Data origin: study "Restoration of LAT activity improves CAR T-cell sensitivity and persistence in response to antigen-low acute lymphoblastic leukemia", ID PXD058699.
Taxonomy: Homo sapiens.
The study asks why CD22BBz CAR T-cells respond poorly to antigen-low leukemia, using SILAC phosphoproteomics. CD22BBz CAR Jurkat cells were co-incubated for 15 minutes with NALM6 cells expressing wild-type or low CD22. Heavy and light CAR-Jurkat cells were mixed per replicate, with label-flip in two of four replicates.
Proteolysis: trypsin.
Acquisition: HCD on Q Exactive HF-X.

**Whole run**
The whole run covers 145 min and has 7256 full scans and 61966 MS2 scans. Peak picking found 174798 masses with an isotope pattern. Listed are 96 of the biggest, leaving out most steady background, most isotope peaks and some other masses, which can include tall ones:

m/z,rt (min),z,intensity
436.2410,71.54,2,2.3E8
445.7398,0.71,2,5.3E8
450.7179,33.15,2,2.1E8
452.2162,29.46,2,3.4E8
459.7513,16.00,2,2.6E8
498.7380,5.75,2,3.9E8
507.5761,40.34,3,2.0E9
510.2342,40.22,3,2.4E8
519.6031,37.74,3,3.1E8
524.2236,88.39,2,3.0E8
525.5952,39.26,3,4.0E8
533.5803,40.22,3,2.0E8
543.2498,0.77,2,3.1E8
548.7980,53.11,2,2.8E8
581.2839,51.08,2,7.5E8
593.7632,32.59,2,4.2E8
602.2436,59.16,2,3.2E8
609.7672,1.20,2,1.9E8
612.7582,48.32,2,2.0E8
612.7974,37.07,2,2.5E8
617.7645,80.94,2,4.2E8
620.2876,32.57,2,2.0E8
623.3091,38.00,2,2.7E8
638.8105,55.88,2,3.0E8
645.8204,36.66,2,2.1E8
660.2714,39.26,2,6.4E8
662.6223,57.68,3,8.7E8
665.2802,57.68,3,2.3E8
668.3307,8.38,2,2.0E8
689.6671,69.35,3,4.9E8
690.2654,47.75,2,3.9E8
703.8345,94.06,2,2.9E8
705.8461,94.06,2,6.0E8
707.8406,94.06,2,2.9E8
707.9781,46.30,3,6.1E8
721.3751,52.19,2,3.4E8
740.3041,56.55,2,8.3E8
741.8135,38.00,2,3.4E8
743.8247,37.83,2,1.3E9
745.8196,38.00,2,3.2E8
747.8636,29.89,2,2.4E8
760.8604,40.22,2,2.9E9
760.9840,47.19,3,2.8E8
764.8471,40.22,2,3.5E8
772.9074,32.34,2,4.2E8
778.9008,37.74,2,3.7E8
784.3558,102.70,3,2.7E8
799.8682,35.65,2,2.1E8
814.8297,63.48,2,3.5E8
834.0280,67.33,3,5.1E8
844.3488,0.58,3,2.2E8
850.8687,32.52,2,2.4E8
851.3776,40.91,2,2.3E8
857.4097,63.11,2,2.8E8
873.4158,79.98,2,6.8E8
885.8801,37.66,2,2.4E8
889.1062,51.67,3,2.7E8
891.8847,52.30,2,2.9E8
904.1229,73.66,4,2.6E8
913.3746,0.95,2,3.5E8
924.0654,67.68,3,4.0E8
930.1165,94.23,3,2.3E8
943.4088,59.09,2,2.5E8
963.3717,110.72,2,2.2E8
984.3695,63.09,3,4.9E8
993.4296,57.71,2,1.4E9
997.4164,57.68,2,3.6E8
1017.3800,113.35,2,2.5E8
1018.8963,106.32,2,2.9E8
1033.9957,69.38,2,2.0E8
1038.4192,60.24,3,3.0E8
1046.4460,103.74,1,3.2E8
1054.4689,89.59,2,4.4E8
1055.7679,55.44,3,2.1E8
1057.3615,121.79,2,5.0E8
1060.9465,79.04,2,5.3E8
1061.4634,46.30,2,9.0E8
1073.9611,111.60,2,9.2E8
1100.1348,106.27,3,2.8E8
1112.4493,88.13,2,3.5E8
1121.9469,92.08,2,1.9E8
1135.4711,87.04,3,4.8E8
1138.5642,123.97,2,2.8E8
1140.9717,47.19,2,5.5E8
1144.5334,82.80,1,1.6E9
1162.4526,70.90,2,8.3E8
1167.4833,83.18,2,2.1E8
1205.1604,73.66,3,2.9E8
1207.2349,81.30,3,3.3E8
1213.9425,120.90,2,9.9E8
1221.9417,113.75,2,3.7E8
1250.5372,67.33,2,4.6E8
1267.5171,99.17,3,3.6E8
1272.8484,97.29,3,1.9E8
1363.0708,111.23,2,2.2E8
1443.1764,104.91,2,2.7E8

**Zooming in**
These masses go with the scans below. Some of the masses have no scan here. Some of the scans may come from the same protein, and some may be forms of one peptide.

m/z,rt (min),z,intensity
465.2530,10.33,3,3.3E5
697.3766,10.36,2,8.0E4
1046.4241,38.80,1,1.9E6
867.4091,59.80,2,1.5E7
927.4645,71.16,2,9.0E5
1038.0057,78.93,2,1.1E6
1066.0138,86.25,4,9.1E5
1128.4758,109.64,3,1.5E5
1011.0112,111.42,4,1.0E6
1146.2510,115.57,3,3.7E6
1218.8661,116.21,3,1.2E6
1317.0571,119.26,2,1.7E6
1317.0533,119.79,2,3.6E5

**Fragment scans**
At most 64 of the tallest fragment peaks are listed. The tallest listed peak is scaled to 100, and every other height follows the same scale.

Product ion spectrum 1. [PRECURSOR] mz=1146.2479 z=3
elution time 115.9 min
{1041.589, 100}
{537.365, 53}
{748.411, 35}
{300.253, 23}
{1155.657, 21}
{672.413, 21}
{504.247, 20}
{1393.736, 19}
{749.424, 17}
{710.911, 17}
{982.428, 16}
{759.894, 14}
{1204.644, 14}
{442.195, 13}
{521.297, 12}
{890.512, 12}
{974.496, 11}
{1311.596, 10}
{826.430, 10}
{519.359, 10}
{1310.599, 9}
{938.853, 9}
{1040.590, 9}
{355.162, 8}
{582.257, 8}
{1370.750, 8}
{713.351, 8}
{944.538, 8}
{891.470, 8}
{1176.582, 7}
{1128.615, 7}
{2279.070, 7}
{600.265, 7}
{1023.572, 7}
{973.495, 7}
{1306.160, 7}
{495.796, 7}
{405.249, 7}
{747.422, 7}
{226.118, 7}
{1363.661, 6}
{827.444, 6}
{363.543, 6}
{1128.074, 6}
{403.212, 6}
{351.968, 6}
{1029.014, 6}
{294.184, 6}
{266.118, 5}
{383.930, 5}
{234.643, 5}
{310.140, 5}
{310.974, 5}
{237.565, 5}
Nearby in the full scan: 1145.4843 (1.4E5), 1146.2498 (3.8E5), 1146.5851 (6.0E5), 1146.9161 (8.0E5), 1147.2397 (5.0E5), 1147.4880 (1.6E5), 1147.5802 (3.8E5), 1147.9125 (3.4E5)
Peptide call: SPQESALLFIPVHS[Phospho]PSTEGPQLPPVPAATQEK[Label:2H(4)], probability 65%; alternatively SPQESALLFIPVHSPS[Phospho]TEGPQLPPVPAATQEK[Label:2H(4)], probability 15%; alternatively SPQESALLFIPVHSPST[Phospho]EGPQLPPVPAATQEK[Label:2H(4)], probability 10%
Localization is not certain.
From: [F-actin]-monooxygenase MICAL3 (MICAL3, Q7RTP6)
Peak annotations, taking the likeliest candidate: 294.184 PPV internal | 355.162 PQE internal | 442.195 b4 | 521.297 y10++ | 582.257 b6-H2O | 600.265 b6 | 713.351 b7 | 748.411 y7 | 826.430 b8 | 944.538 y9 | 973.495 b9 | 1023.572 y10-H2O | 1029.014 b20-H3PO4++ | 1041.589 y10 | 1306.160 y24++

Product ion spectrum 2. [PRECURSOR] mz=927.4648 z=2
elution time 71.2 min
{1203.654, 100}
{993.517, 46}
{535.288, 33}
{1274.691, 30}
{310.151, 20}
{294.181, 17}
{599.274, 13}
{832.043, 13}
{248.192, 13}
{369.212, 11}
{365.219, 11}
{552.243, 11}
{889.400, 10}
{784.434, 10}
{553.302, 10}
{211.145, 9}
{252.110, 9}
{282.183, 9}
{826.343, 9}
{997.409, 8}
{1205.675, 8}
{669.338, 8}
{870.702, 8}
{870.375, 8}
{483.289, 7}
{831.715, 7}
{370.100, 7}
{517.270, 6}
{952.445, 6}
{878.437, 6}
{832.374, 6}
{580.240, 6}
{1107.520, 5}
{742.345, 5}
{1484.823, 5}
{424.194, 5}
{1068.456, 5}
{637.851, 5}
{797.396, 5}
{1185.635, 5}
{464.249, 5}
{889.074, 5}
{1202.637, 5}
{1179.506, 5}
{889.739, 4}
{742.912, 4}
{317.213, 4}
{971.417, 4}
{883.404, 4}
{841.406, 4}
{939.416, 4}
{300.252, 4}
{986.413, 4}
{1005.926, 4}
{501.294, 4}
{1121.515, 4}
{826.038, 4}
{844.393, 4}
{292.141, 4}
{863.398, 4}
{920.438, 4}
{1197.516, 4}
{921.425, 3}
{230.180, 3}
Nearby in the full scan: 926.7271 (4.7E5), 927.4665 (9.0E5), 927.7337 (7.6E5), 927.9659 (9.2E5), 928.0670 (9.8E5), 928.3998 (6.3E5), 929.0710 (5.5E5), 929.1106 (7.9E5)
Peptide call: TST[Phospho]PLAPLPVQSQSDTK[Label:2H(4)], probability 60%; alternatively T[Phospho]STPLAPLPVQSQSDTK[Label:2H(4)], probability 10%; alternatively TS[Phospho]TPLAPLPVQSQSDTK[Label:2H(4)], probability 5%; alternatively something unlisted, probability 25%
Localization is not certain.
From: [F-actin]-monooxygenase MICAL3 (MICAL3, Q7RTP6), if the peptide is right
Peak annotations, taking the likeliest candidate: 211.145 PL internal | 282.183 PLA internal | 370.100 b3 | 552.243 a5 | 553.302 b6-H3PO4 | 580.240 b5 | 637.851 y12++ | 669.338 y6 | 742.912 y14++ | 784.434 y15-H3PO4++ | 797.396 y7 | 993.517 y9 | 1185.635 y11-H2O | 1203.654 y11 | 1274.691 y12 | 1484.823 y14

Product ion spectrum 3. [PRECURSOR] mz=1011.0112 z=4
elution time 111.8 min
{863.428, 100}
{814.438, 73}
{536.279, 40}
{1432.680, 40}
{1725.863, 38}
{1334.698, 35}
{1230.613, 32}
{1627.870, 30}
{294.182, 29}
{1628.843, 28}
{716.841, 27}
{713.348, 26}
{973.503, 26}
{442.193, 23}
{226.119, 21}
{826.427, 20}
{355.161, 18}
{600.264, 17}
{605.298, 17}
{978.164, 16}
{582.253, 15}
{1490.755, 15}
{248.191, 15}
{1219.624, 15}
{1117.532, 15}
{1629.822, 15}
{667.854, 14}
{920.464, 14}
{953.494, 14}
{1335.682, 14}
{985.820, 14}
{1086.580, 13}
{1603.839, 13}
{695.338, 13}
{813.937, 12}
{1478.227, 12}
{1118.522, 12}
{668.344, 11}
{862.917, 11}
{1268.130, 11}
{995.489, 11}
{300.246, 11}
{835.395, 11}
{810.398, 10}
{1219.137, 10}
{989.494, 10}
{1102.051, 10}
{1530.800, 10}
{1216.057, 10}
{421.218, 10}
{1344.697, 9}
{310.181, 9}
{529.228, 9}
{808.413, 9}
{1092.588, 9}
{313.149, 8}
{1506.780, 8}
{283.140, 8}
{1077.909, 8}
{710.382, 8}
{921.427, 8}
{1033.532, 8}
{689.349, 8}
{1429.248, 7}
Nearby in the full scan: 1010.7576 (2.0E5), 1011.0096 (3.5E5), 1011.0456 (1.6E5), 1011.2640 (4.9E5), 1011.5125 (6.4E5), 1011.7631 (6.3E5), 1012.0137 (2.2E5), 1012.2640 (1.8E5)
Peptide call: SPQESALLFIPVHSPSTEGPQLPPVPAATQEK[Label:2H(4)]S[Phospho]PEER[Label:13C(6)], probability 99%
From: [F-actin]-monooxygenase MICAL3 (MICAL3, Q7RTP6)
Peak annotations: 226.119 PQ internal | 283.140 GPQ internal | 294.182 PPV internal | 310.181 y2 | 313.149 b3 | 355.161 PQE internal | 421.218 y3-H2O | 442.193 b4 | 529.228 b5 | 536.279 y4 | 582.253 b6-H2O | 600.264 b6 | 605.298 y5-H3PO4 | 667.854 y12-H3PO4++ | 695.338 b7-H2O | 710.382 b13++ | 713.348 b7 | 716.841 y12++ | 808.413 b8-H2O | 814.438 y15-H3PO4++ | 826.427 b8 | 835.395 y6 | 863.428 y15++ | 920.464 y25+++ | 973.503 b9 | 985.820 y27+++ | 989.494 b19++ | 1086.580 b10 | 1102.051 b21++ | 1219.137 y23-H3PO4++ | 1268.130 y23++ | 1334.698 y12-H3PO4 | 1344.697 b26-H2O++ | 1429.248 y27-H3PO4++ | 1432.680 y12 | 1478.227 y27++ | 1506.780 b14 | 1530.800 y14-H3PO4 | 1603.839 b15 | 1627.870 y15-H3PO4 | 1725.863 y15

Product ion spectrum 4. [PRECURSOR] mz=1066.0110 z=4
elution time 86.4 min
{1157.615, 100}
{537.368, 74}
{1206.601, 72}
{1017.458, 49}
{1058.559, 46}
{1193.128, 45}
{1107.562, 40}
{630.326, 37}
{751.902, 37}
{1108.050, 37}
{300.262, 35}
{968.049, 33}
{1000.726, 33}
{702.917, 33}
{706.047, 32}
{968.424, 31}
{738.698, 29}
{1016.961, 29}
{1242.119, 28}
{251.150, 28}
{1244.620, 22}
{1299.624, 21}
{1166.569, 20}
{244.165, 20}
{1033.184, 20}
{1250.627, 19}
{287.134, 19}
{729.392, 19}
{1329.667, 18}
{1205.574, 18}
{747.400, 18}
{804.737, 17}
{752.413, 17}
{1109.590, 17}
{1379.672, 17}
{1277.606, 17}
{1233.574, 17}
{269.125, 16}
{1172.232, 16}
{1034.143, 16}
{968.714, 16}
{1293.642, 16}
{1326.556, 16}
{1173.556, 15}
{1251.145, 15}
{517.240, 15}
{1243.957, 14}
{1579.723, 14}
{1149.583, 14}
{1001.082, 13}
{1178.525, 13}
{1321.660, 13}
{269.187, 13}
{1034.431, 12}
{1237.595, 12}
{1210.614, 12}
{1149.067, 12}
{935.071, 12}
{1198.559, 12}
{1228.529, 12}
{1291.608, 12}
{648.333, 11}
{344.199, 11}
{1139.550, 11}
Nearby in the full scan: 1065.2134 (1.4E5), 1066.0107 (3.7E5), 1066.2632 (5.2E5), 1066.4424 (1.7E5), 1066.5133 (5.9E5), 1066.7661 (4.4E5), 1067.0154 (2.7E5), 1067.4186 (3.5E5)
Peptide call: ASQFTIVLEDEGSQGTDAPTPGNAENEPPEK[Label:2H(4)]ETLS[Phospho]PPR[Label:13C(6)]R[Label:13C(6)], probability 75%; alternatively ASQFTIVLEDEGSQGTDAPTPGNAENEPPEK[Label:2H(4)]ET[Phospho]LSPPR[Label:13C(6)]R[Label:13C(6)], probability 10%
Localization is not certain.
From: TCF3 fusion partner (TFPT, P0C1Z6)
Peak annotations, taking the likeliest candidate: 269.125 b3-H2O | 269.187 y4++ | 287.134 b3 | 517.240 b5-H2O | 537.368 y4 | 630.326 b6-H2O | 648.333 b6 | 702.917 y12-H3PO4++ | 729.392 b7-H2O | 738.698 y19+++ | 747.400 b7 | 751.902 y12++ | 804.737 y21+++ | 1058.559 y19-H3PO4++ | 1107.562 y19++ | 1149.067 y20-H2O++ | 1157.615 y21-H3PO4++ | 1172.232 y32+++ | 1193.128 y22-H3PO4++ | 1206.601 y21++ | 1242.119 y22++ | 1250.627 y23-H3PO4++ | 1299.624 y23++ | 1329.667 y25-H3PO4++

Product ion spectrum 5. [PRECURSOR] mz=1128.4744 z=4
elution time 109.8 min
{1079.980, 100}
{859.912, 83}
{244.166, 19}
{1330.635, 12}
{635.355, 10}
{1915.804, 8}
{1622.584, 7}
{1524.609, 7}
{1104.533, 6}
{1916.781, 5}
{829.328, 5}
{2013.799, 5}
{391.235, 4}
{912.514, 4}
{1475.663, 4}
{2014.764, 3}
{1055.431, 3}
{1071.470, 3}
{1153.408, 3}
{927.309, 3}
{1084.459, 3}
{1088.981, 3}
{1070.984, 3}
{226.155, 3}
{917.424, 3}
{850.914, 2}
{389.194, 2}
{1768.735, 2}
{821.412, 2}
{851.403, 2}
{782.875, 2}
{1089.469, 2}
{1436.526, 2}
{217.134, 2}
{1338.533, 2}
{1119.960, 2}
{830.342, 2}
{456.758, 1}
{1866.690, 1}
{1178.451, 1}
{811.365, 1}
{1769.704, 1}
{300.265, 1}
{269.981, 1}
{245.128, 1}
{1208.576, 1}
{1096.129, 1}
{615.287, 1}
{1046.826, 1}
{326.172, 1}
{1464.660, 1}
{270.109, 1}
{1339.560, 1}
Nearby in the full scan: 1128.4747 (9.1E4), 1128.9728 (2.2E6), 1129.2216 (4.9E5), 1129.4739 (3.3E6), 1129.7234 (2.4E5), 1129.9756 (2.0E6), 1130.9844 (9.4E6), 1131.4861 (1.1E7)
Peptide call: unknown

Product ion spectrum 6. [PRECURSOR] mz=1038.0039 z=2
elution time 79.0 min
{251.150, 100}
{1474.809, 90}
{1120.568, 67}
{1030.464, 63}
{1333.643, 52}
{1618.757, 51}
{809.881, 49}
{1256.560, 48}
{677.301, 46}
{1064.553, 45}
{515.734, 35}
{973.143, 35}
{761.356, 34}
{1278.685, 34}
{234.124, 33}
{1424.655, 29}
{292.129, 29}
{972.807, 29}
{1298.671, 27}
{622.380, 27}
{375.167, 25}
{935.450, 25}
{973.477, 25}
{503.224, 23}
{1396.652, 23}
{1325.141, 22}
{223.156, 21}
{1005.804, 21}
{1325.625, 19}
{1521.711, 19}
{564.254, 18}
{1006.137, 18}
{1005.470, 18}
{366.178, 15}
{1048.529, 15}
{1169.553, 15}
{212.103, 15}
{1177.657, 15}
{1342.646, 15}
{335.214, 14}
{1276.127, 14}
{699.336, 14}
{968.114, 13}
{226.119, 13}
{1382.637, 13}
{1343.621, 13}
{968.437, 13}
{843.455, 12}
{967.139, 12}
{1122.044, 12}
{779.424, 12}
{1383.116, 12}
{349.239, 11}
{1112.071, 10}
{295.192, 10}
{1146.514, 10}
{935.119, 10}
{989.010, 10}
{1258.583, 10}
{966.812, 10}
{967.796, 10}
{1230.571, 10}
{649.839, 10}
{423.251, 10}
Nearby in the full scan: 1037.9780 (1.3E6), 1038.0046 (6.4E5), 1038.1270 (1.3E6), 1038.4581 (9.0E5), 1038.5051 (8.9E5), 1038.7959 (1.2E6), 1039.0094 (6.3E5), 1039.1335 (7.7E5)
Peptide call: YQT[Phospho]QPVTLGEVEQVQSGK[Label:2H(4)], probability 99%
From: Supervillin (SVIL, O95425)
Peak annotations: 292.129 b2 | 295.192 y3 | 375.167 b3-H3PO4 | 423.251 y4 | 503.224 b4-H3PO4 | 779.424 y7 | 843.455 y16-H3PO4++ | 989.010 prec-H3PO4++ | 1064.553 y10 | 1278.685 y12 | 1474.809 y14

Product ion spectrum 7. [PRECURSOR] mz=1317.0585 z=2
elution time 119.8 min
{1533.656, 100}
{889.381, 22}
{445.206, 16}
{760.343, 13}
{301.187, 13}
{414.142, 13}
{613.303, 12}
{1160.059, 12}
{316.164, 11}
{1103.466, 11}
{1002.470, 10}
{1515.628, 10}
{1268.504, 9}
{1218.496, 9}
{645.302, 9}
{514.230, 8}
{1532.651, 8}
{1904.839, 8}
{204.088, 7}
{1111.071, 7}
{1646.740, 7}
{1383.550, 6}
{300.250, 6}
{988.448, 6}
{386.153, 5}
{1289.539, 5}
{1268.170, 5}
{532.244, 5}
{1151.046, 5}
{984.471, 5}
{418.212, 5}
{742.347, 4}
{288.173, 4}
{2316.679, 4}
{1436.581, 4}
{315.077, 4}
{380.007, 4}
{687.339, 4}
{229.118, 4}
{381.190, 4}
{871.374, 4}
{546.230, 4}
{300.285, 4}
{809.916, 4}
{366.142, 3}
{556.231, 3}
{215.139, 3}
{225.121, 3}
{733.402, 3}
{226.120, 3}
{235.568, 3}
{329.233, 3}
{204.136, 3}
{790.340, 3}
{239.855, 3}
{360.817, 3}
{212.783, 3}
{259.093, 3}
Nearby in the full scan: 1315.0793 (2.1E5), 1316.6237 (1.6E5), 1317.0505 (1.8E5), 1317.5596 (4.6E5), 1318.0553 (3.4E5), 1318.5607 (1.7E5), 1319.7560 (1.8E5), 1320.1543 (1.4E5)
Peptide call: S[Phospho]FVESVEEIPFADDVEDTYDDK[Label:2H(4)], probability 99%
From: [F-actin]-monooxygenase MICAL3 (MICAL3, Q7RTP6)
Peak annotations: 229.118 VE internal | 259.093 EE internal | 315.077 b2 | 316.164 b3-H3PO4 | 381.190 y3 | 386.153 a3 | 414.142 b3 | 445.206 b4-H3PO4 | 532.244 b5-H3PO4 | 645.302 y5 | 760.343 y6 | 871.374 y7-H2O | 889.381 y7 | 988.448 y8 | 1002.470 b9-H3PO4 | 1103.466 y9 | 1218.496 y10 | 1289.539 y11 | 1436.581 y12 | 1515.628 y13-H2O | 1533.656 y13 | 1646.740 y14 | 1904.839 y16

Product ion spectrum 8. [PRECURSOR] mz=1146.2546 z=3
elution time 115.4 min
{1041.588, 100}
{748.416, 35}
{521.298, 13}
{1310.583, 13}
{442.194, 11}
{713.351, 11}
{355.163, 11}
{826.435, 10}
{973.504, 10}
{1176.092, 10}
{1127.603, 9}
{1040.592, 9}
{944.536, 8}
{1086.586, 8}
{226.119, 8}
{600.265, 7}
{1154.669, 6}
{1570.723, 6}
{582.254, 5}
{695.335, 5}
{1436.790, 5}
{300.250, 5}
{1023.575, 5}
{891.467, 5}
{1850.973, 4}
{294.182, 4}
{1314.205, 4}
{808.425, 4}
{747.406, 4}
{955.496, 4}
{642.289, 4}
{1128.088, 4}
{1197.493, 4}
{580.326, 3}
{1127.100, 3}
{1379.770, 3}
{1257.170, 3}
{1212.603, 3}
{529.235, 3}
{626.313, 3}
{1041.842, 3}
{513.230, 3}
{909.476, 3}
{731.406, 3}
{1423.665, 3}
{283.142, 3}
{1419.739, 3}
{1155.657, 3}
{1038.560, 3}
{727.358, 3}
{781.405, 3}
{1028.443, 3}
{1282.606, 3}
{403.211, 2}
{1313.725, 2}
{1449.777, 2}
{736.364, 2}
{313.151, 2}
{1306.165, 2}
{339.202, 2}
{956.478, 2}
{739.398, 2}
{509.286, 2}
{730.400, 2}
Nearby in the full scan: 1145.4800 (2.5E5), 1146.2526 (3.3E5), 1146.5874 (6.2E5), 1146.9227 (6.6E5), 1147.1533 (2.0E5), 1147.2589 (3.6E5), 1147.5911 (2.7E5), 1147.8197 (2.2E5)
Relative to scan 3, this peptide measures about 604.27 Da lighter. Shared peaks include that scan's b3, b4, b5, b6, b7, b8, b9 and b10. Moved by the same mass, divided by the ion's charge: scan 3's y27++ to 1176.092 (y22++ here).
Peptide call: SPQESALLFIPVHS[Phospho]PSTEGPQLPPVPAATQEK[Label:2H(4)], probability 90%; alternatively SPQESALLFIPVHSPS[Phospho]TEGPQLPPVPAATQEK[Label:2H(4)], probability 5%
Localization is not certain.
From: [F-actin]-monooxygenase MICAL3 (MICAL3, Q7RTP6)
Peak annotations, taking the likeliest candidate: 226.119 PQ internal | 283.142 GPQ internal | 294.182 PPV internal | 313.151 b3 | 339.202 PQL internal | 355.163 PQE internal | 442.194 b4 | 509.286 y4 | 513.230 PQESA internal | 521.298 y10++ | 529.235 b5 | 580.326 y5 | 582.254 b6-H2O | 600.265 b6 | 626.313 PQESAL internal | 695.335 b7-H2O | 713.351 b7 | 730.400 y7-H2O | 748.416 y7 | 808.425 b8-H2O | 826.435 b8 | 944.536 y9 | 955.496 b9-H2O | 956.478 b9-NH3 | 973.504 b9 | 1023.575 y10-H2O | 1041.588 y10 | 1086.586 b10 | 1127.100 y22-H3PO4++ | 1154.669 y11 | 1176.092 y22++ | 1257.170 y24-H3PO4++ | 1306.165 y24++ | 1313.725 y25-H3PO4++ | 1379.770 y13 | 1436.790 y14 | 1850.973 y18

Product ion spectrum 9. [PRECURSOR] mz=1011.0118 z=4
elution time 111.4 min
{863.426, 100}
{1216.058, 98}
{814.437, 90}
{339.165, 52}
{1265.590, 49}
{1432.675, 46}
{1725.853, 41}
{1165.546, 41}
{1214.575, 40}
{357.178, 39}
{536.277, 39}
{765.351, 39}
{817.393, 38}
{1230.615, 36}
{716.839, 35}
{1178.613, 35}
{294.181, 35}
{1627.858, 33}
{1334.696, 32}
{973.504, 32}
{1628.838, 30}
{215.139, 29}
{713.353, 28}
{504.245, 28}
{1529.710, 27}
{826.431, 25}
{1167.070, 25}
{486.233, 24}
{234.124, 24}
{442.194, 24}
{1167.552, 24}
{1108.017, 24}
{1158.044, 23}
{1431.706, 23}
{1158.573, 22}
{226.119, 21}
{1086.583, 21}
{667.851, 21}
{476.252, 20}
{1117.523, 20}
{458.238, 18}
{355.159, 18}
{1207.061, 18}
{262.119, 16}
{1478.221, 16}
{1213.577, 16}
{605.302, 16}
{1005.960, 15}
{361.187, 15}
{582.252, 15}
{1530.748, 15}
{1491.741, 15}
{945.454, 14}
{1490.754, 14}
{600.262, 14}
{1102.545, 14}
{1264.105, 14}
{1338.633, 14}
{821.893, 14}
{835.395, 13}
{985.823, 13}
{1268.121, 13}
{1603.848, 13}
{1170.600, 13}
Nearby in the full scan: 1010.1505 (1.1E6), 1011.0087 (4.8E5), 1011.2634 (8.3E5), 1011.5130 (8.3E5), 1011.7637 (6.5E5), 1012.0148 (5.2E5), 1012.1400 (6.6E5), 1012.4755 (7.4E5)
Same precursor as scan 3 and at about the same time. The peaks in common include scan 3's y6, y12, y12++, y15, y15++, y23++, y27++ and y27+++.
Peptide call: SPQESALLFIPVHSPSTEGPQLPPVPAATQEK[Label:2H(4)]S[Phospho]PEER[Label:13C(6)], probability 90%
From: [F-actin]-monooxygenase MICAL3 (MICAL3, Q7RTP6)
Peak annotations: 226.119 PQ internal | 294.181 PPV internal | 355.159 PQE internal | 442.194 b4 | 536.277 y4 | 582.252 b6-H2O | 600.262 b6 | 605.302 y5-H3PO4 | 667.851 y12-H3PO4++ | 713.353 b7 | 716.839 y12++ | 814.437 y15-H3PO4++ | 817.393 y6-H2O | 826.431 b8 | 835.395 y6 | 863.426 y15++ | 973.504 b9 | 985.823 y27+++ | 1086.583 b10 | 1167.070 y21-H2O++ | 1170.600 y22-H3PO4++ | 1268.121 y23++ | 1334.696 y12-H3PO4 | 1432.675 y12 | 1478.221 y27++ | 1603.848 b15 | 1627.858 y15-H3PO4 | 1725.853 y15

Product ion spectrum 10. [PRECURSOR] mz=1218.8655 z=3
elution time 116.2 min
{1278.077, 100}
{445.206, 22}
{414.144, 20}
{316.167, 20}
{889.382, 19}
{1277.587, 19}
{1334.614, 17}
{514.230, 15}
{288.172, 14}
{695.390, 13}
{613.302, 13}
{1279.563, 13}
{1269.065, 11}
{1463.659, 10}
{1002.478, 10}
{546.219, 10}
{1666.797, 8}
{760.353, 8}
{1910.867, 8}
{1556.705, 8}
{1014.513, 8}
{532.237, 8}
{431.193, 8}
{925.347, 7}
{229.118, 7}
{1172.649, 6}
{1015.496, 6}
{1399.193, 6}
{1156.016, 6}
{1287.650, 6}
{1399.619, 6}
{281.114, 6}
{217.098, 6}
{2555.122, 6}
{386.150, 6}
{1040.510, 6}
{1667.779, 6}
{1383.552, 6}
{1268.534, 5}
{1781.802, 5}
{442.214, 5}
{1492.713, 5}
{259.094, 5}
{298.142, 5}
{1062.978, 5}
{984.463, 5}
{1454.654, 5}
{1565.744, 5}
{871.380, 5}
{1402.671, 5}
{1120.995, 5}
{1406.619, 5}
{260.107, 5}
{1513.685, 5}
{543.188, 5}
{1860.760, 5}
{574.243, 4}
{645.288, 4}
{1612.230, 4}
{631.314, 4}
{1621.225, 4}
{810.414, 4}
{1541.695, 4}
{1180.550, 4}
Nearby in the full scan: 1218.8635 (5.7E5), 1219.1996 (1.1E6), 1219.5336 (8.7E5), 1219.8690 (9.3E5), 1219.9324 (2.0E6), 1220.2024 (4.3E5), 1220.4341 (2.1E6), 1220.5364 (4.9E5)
Against scan 7, this peptide measures about 1021.47 Da heavier. The peaks in common include that scan's b3. Moved by the same mass: that scan's y3 to 1402.671 (y12 here), y5 to 1666.797 (y14 here), y6 to 1781.802 (y15 here), y7 to 1910.867 (y16 here), y13 to 2555.122 (y22 here).
Peptide call: S[Phospho]FVESVEEIPFADDVEDTYDDK[Label:2H(4)]TEDSSLQEK[Label:2H(4)], probability 99%
From: [F-actin]-monooxygenase MICAL3 (MICAL3, Q7RTP6)
Peak annotations: 217.098 b2-H3PO4 | 229.118 VE internal | 259.094 EE internal | 316.167 b3-H3PO4 | 386.150 a3 | 414.144 b3 | 431.193 PFAD internal | 445.206 b4-H3PO4 | 532.237 b5-H3PO4 | 543.188 b4 | 546.219 PFADD internal | 631.314 b6-H3PO4 | 645.288 PFADDV internal | 695.390 y6 | 760.353 b7-H3PO4 | 810.414 y7 | 889.382 b8-H3PO4 | 1002.478 b9-H3PO4 | 1040.510 y9 | 1062.978 y18++ | 1156.016 y20++ | 1269.065 y22-H2O++ | 1278.077 y22++ | 1287.650 y11 | 1334.614 y23++ | 1402.671 y12 | 1454.654 y25-H2O++ | 1463.659 y25++ | 1556.705 y27++ | 1565.744 y13 | 1612.230 y28-H2O++ | 1621.225 y28++ | 1666.797 y14 | 1781.802 y15 | 1910.867 y16 | 2555.122 y22

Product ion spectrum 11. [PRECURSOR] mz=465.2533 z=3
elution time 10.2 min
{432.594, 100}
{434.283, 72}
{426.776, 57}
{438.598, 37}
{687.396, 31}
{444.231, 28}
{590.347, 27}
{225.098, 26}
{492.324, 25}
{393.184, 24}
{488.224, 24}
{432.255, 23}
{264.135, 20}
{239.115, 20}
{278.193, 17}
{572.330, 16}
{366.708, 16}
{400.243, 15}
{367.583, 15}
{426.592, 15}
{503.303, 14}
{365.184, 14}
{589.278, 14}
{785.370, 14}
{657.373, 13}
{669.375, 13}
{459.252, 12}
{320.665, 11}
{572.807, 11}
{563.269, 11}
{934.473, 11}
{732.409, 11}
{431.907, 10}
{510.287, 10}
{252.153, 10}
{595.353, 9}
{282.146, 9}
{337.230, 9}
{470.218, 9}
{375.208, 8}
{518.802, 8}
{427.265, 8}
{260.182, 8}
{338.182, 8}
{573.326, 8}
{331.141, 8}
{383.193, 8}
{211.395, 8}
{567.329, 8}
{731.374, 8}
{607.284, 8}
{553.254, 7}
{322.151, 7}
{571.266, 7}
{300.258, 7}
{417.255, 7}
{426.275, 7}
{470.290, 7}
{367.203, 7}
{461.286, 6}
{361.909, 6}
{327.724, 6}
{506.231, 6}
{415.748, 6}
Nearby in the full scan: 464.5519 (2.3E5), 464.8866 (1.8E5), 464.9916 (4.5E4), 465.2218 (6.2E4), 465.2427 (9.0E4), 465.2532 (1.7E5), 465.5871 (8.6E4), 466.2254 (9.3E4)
Peptide call: R[Label:13C(6)]PDS[Phospho]PTR[Label:13C(6)]PTLR[Label:13C(6)], probability 99%
From: [F-actin]-monooxygenase MICAL3 (MICAL3, Q7RTP6)
Peak annotations: 260.182 b2 | 327.724 y5++ | 375.208 b3 | 426.776 y7++ | 432.594 prec-H3PO4+++ | 444.231 b4-H3PO4 | 459.252 prec-H2O+++ | 461.286 y8-H3PO4++ | 492.324 y4 | 518.802 y9-H3PO4++ | 567.329 y10-H3PO4++

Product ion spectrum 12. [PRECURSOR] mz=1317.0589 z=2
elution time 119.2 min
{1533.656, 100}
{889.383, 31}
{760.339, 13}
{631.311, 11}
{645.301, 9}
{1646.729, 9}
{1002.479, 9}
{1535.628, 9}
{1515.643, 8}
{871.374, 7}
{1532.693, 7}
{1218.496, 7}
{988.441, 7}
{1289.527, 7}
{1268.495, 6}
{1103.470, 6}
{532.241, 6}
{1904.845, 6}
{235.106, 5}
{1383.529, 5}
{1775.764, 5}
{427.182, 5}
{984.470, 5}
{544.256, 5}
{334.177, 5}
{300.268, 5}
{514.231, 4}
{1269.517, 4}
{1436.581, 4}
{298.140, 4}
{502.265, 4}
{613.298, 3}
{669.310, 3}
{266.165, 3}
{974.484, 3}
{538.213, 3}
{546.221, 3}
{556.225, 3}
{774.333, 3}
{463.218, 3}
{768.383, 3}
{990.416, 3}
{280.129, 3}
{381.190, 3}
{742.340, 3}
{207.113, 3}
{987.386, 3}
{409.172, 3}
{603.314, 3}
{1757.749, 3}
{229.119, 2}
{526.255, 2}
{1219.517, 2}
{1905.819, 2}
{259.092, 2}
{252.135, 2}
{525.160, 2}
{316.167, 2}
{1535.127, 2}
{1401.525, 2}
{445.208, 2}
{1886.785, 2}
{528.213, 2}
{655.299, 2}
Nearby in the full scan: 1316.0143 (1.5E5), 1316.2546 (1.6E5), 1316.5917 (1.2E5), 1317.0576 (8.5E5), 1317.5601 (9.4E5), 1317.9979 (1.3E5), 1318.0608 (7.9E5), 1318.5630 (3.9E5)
Same precursor as scan 7. A modification may sit on another residue here, which would move the fragments between the two sites. Recurring here: that scan's y8, y9, y10, y11, y12, y13, y14 and y16.
Peptide call: SFVES[Phospho]VEEIPFADDVEDTYDDK[Label:2H(4)], probability 99%
From: [F-actin]-monooxygenase MICAL3 (MICAL3, Q7RTP6)
Peak annotations: 207.113 a2 | 229.119 VE internal | 235.106 b2 | 259.092 EE internal | 266.165 y2 | 316.167 b3-H2O | 334.177 b3 | 381.190 y3 | 445.208 b4-H2O | 463.218 b4 | 525.160 ES[Phospho]VE internal | 526.255 y4-H2O | 532.241 b5-H3PO4 | 544.256 y4 | 546.221 PFADD internal | 631.311 b6-H3PO4 | 645.301 y5 | 760.339 y6 | 871.374 y7-H2O | 889.383 y7 | 987.386 b8 | 988.441 y8 | 1002.479 b9-H3PO4 | 1103.470 y9 | 1218.496 y10 | 1289.527 y11 | 1436.581 y12 | 1515.643 y13-H2O | 1533.656 y13 | 1646.729 y14 | 1757.749 y15-H2O | 1775.764 y15 | 1886.785 y16-H2O | 1904.845 y16

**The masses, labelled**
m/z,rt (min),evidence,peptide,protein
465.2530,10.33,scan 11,R[Label:13C(6)]PDS[Phospho]PTR[Label:13C(6)]PTLR[Label:13C(6)],MICAL3
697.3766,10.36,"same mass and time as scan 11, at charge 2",R[Label:13C(6)]PDS[Phospho]PTR[Label:13C(6)]PTLR[Label:13C(6)],MICAL3
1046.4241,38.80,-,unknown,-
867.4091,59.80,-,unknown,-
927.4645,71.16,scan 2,TST[Phospho]PLAPLPVQSQSDTK[Label:2H(4)] (uncertain),"MICAL3, if the peptide is right"
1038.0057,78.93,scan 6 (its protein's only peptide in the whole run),YQT[Phospho]QPVTLGEVEQVQSGK[Label:2H(4)],SVIL (rests on one peptide)
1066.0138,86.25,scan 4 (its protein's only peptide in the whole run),ASQFTIVLEDEGSQGTDAPTPGNAENEPPEK[Label:2H(4)]ETLS[Phospho]PPR[Label:13C(6)]R[Label:13C(6)] (site uncertain),TFPT (rests on one peptide)
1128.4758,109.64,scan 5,unknown,-
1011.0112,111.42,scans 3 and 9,SPQESALLFIPVHSPSTEGPQLPPVPAATQEK[Label:2H(4)]S[Phospho]PEER[Label:13C(6)],MICAL3
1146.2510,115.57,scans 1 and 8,SPQESALLFIPVHS[Phospho]PSTEGPQLPPVPAATQEK[Label:2H(4)] (site uncertain),MICAL3
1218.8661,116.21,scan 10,S[Phospho]FVESVEEIPFADDVEDTYDDK[Label:2H(4)]TEDSSLQEK[Label:2H(4)],MICAL3
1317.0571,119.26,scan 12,SFVES[Phospho]VEEIPFADDVEDTYDDK[Label:2H(4)],MICAL3
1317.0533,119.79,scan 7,S[Phospho]FVESVEEIPFADDVEDTYDDK[Label:2H(4)],MICAL3

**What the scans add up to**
- Scans 1, 3, 7, 8, 9, 10, 11 and 12: 5 peptides of [F-actin]-monooxygenase MICAL3 (MICAL3, Q7RTP6). These scans cover residues 1160-1196, 1512-1542 and 1646-1656 of its 2002 residues. Scan 2 may belong here too.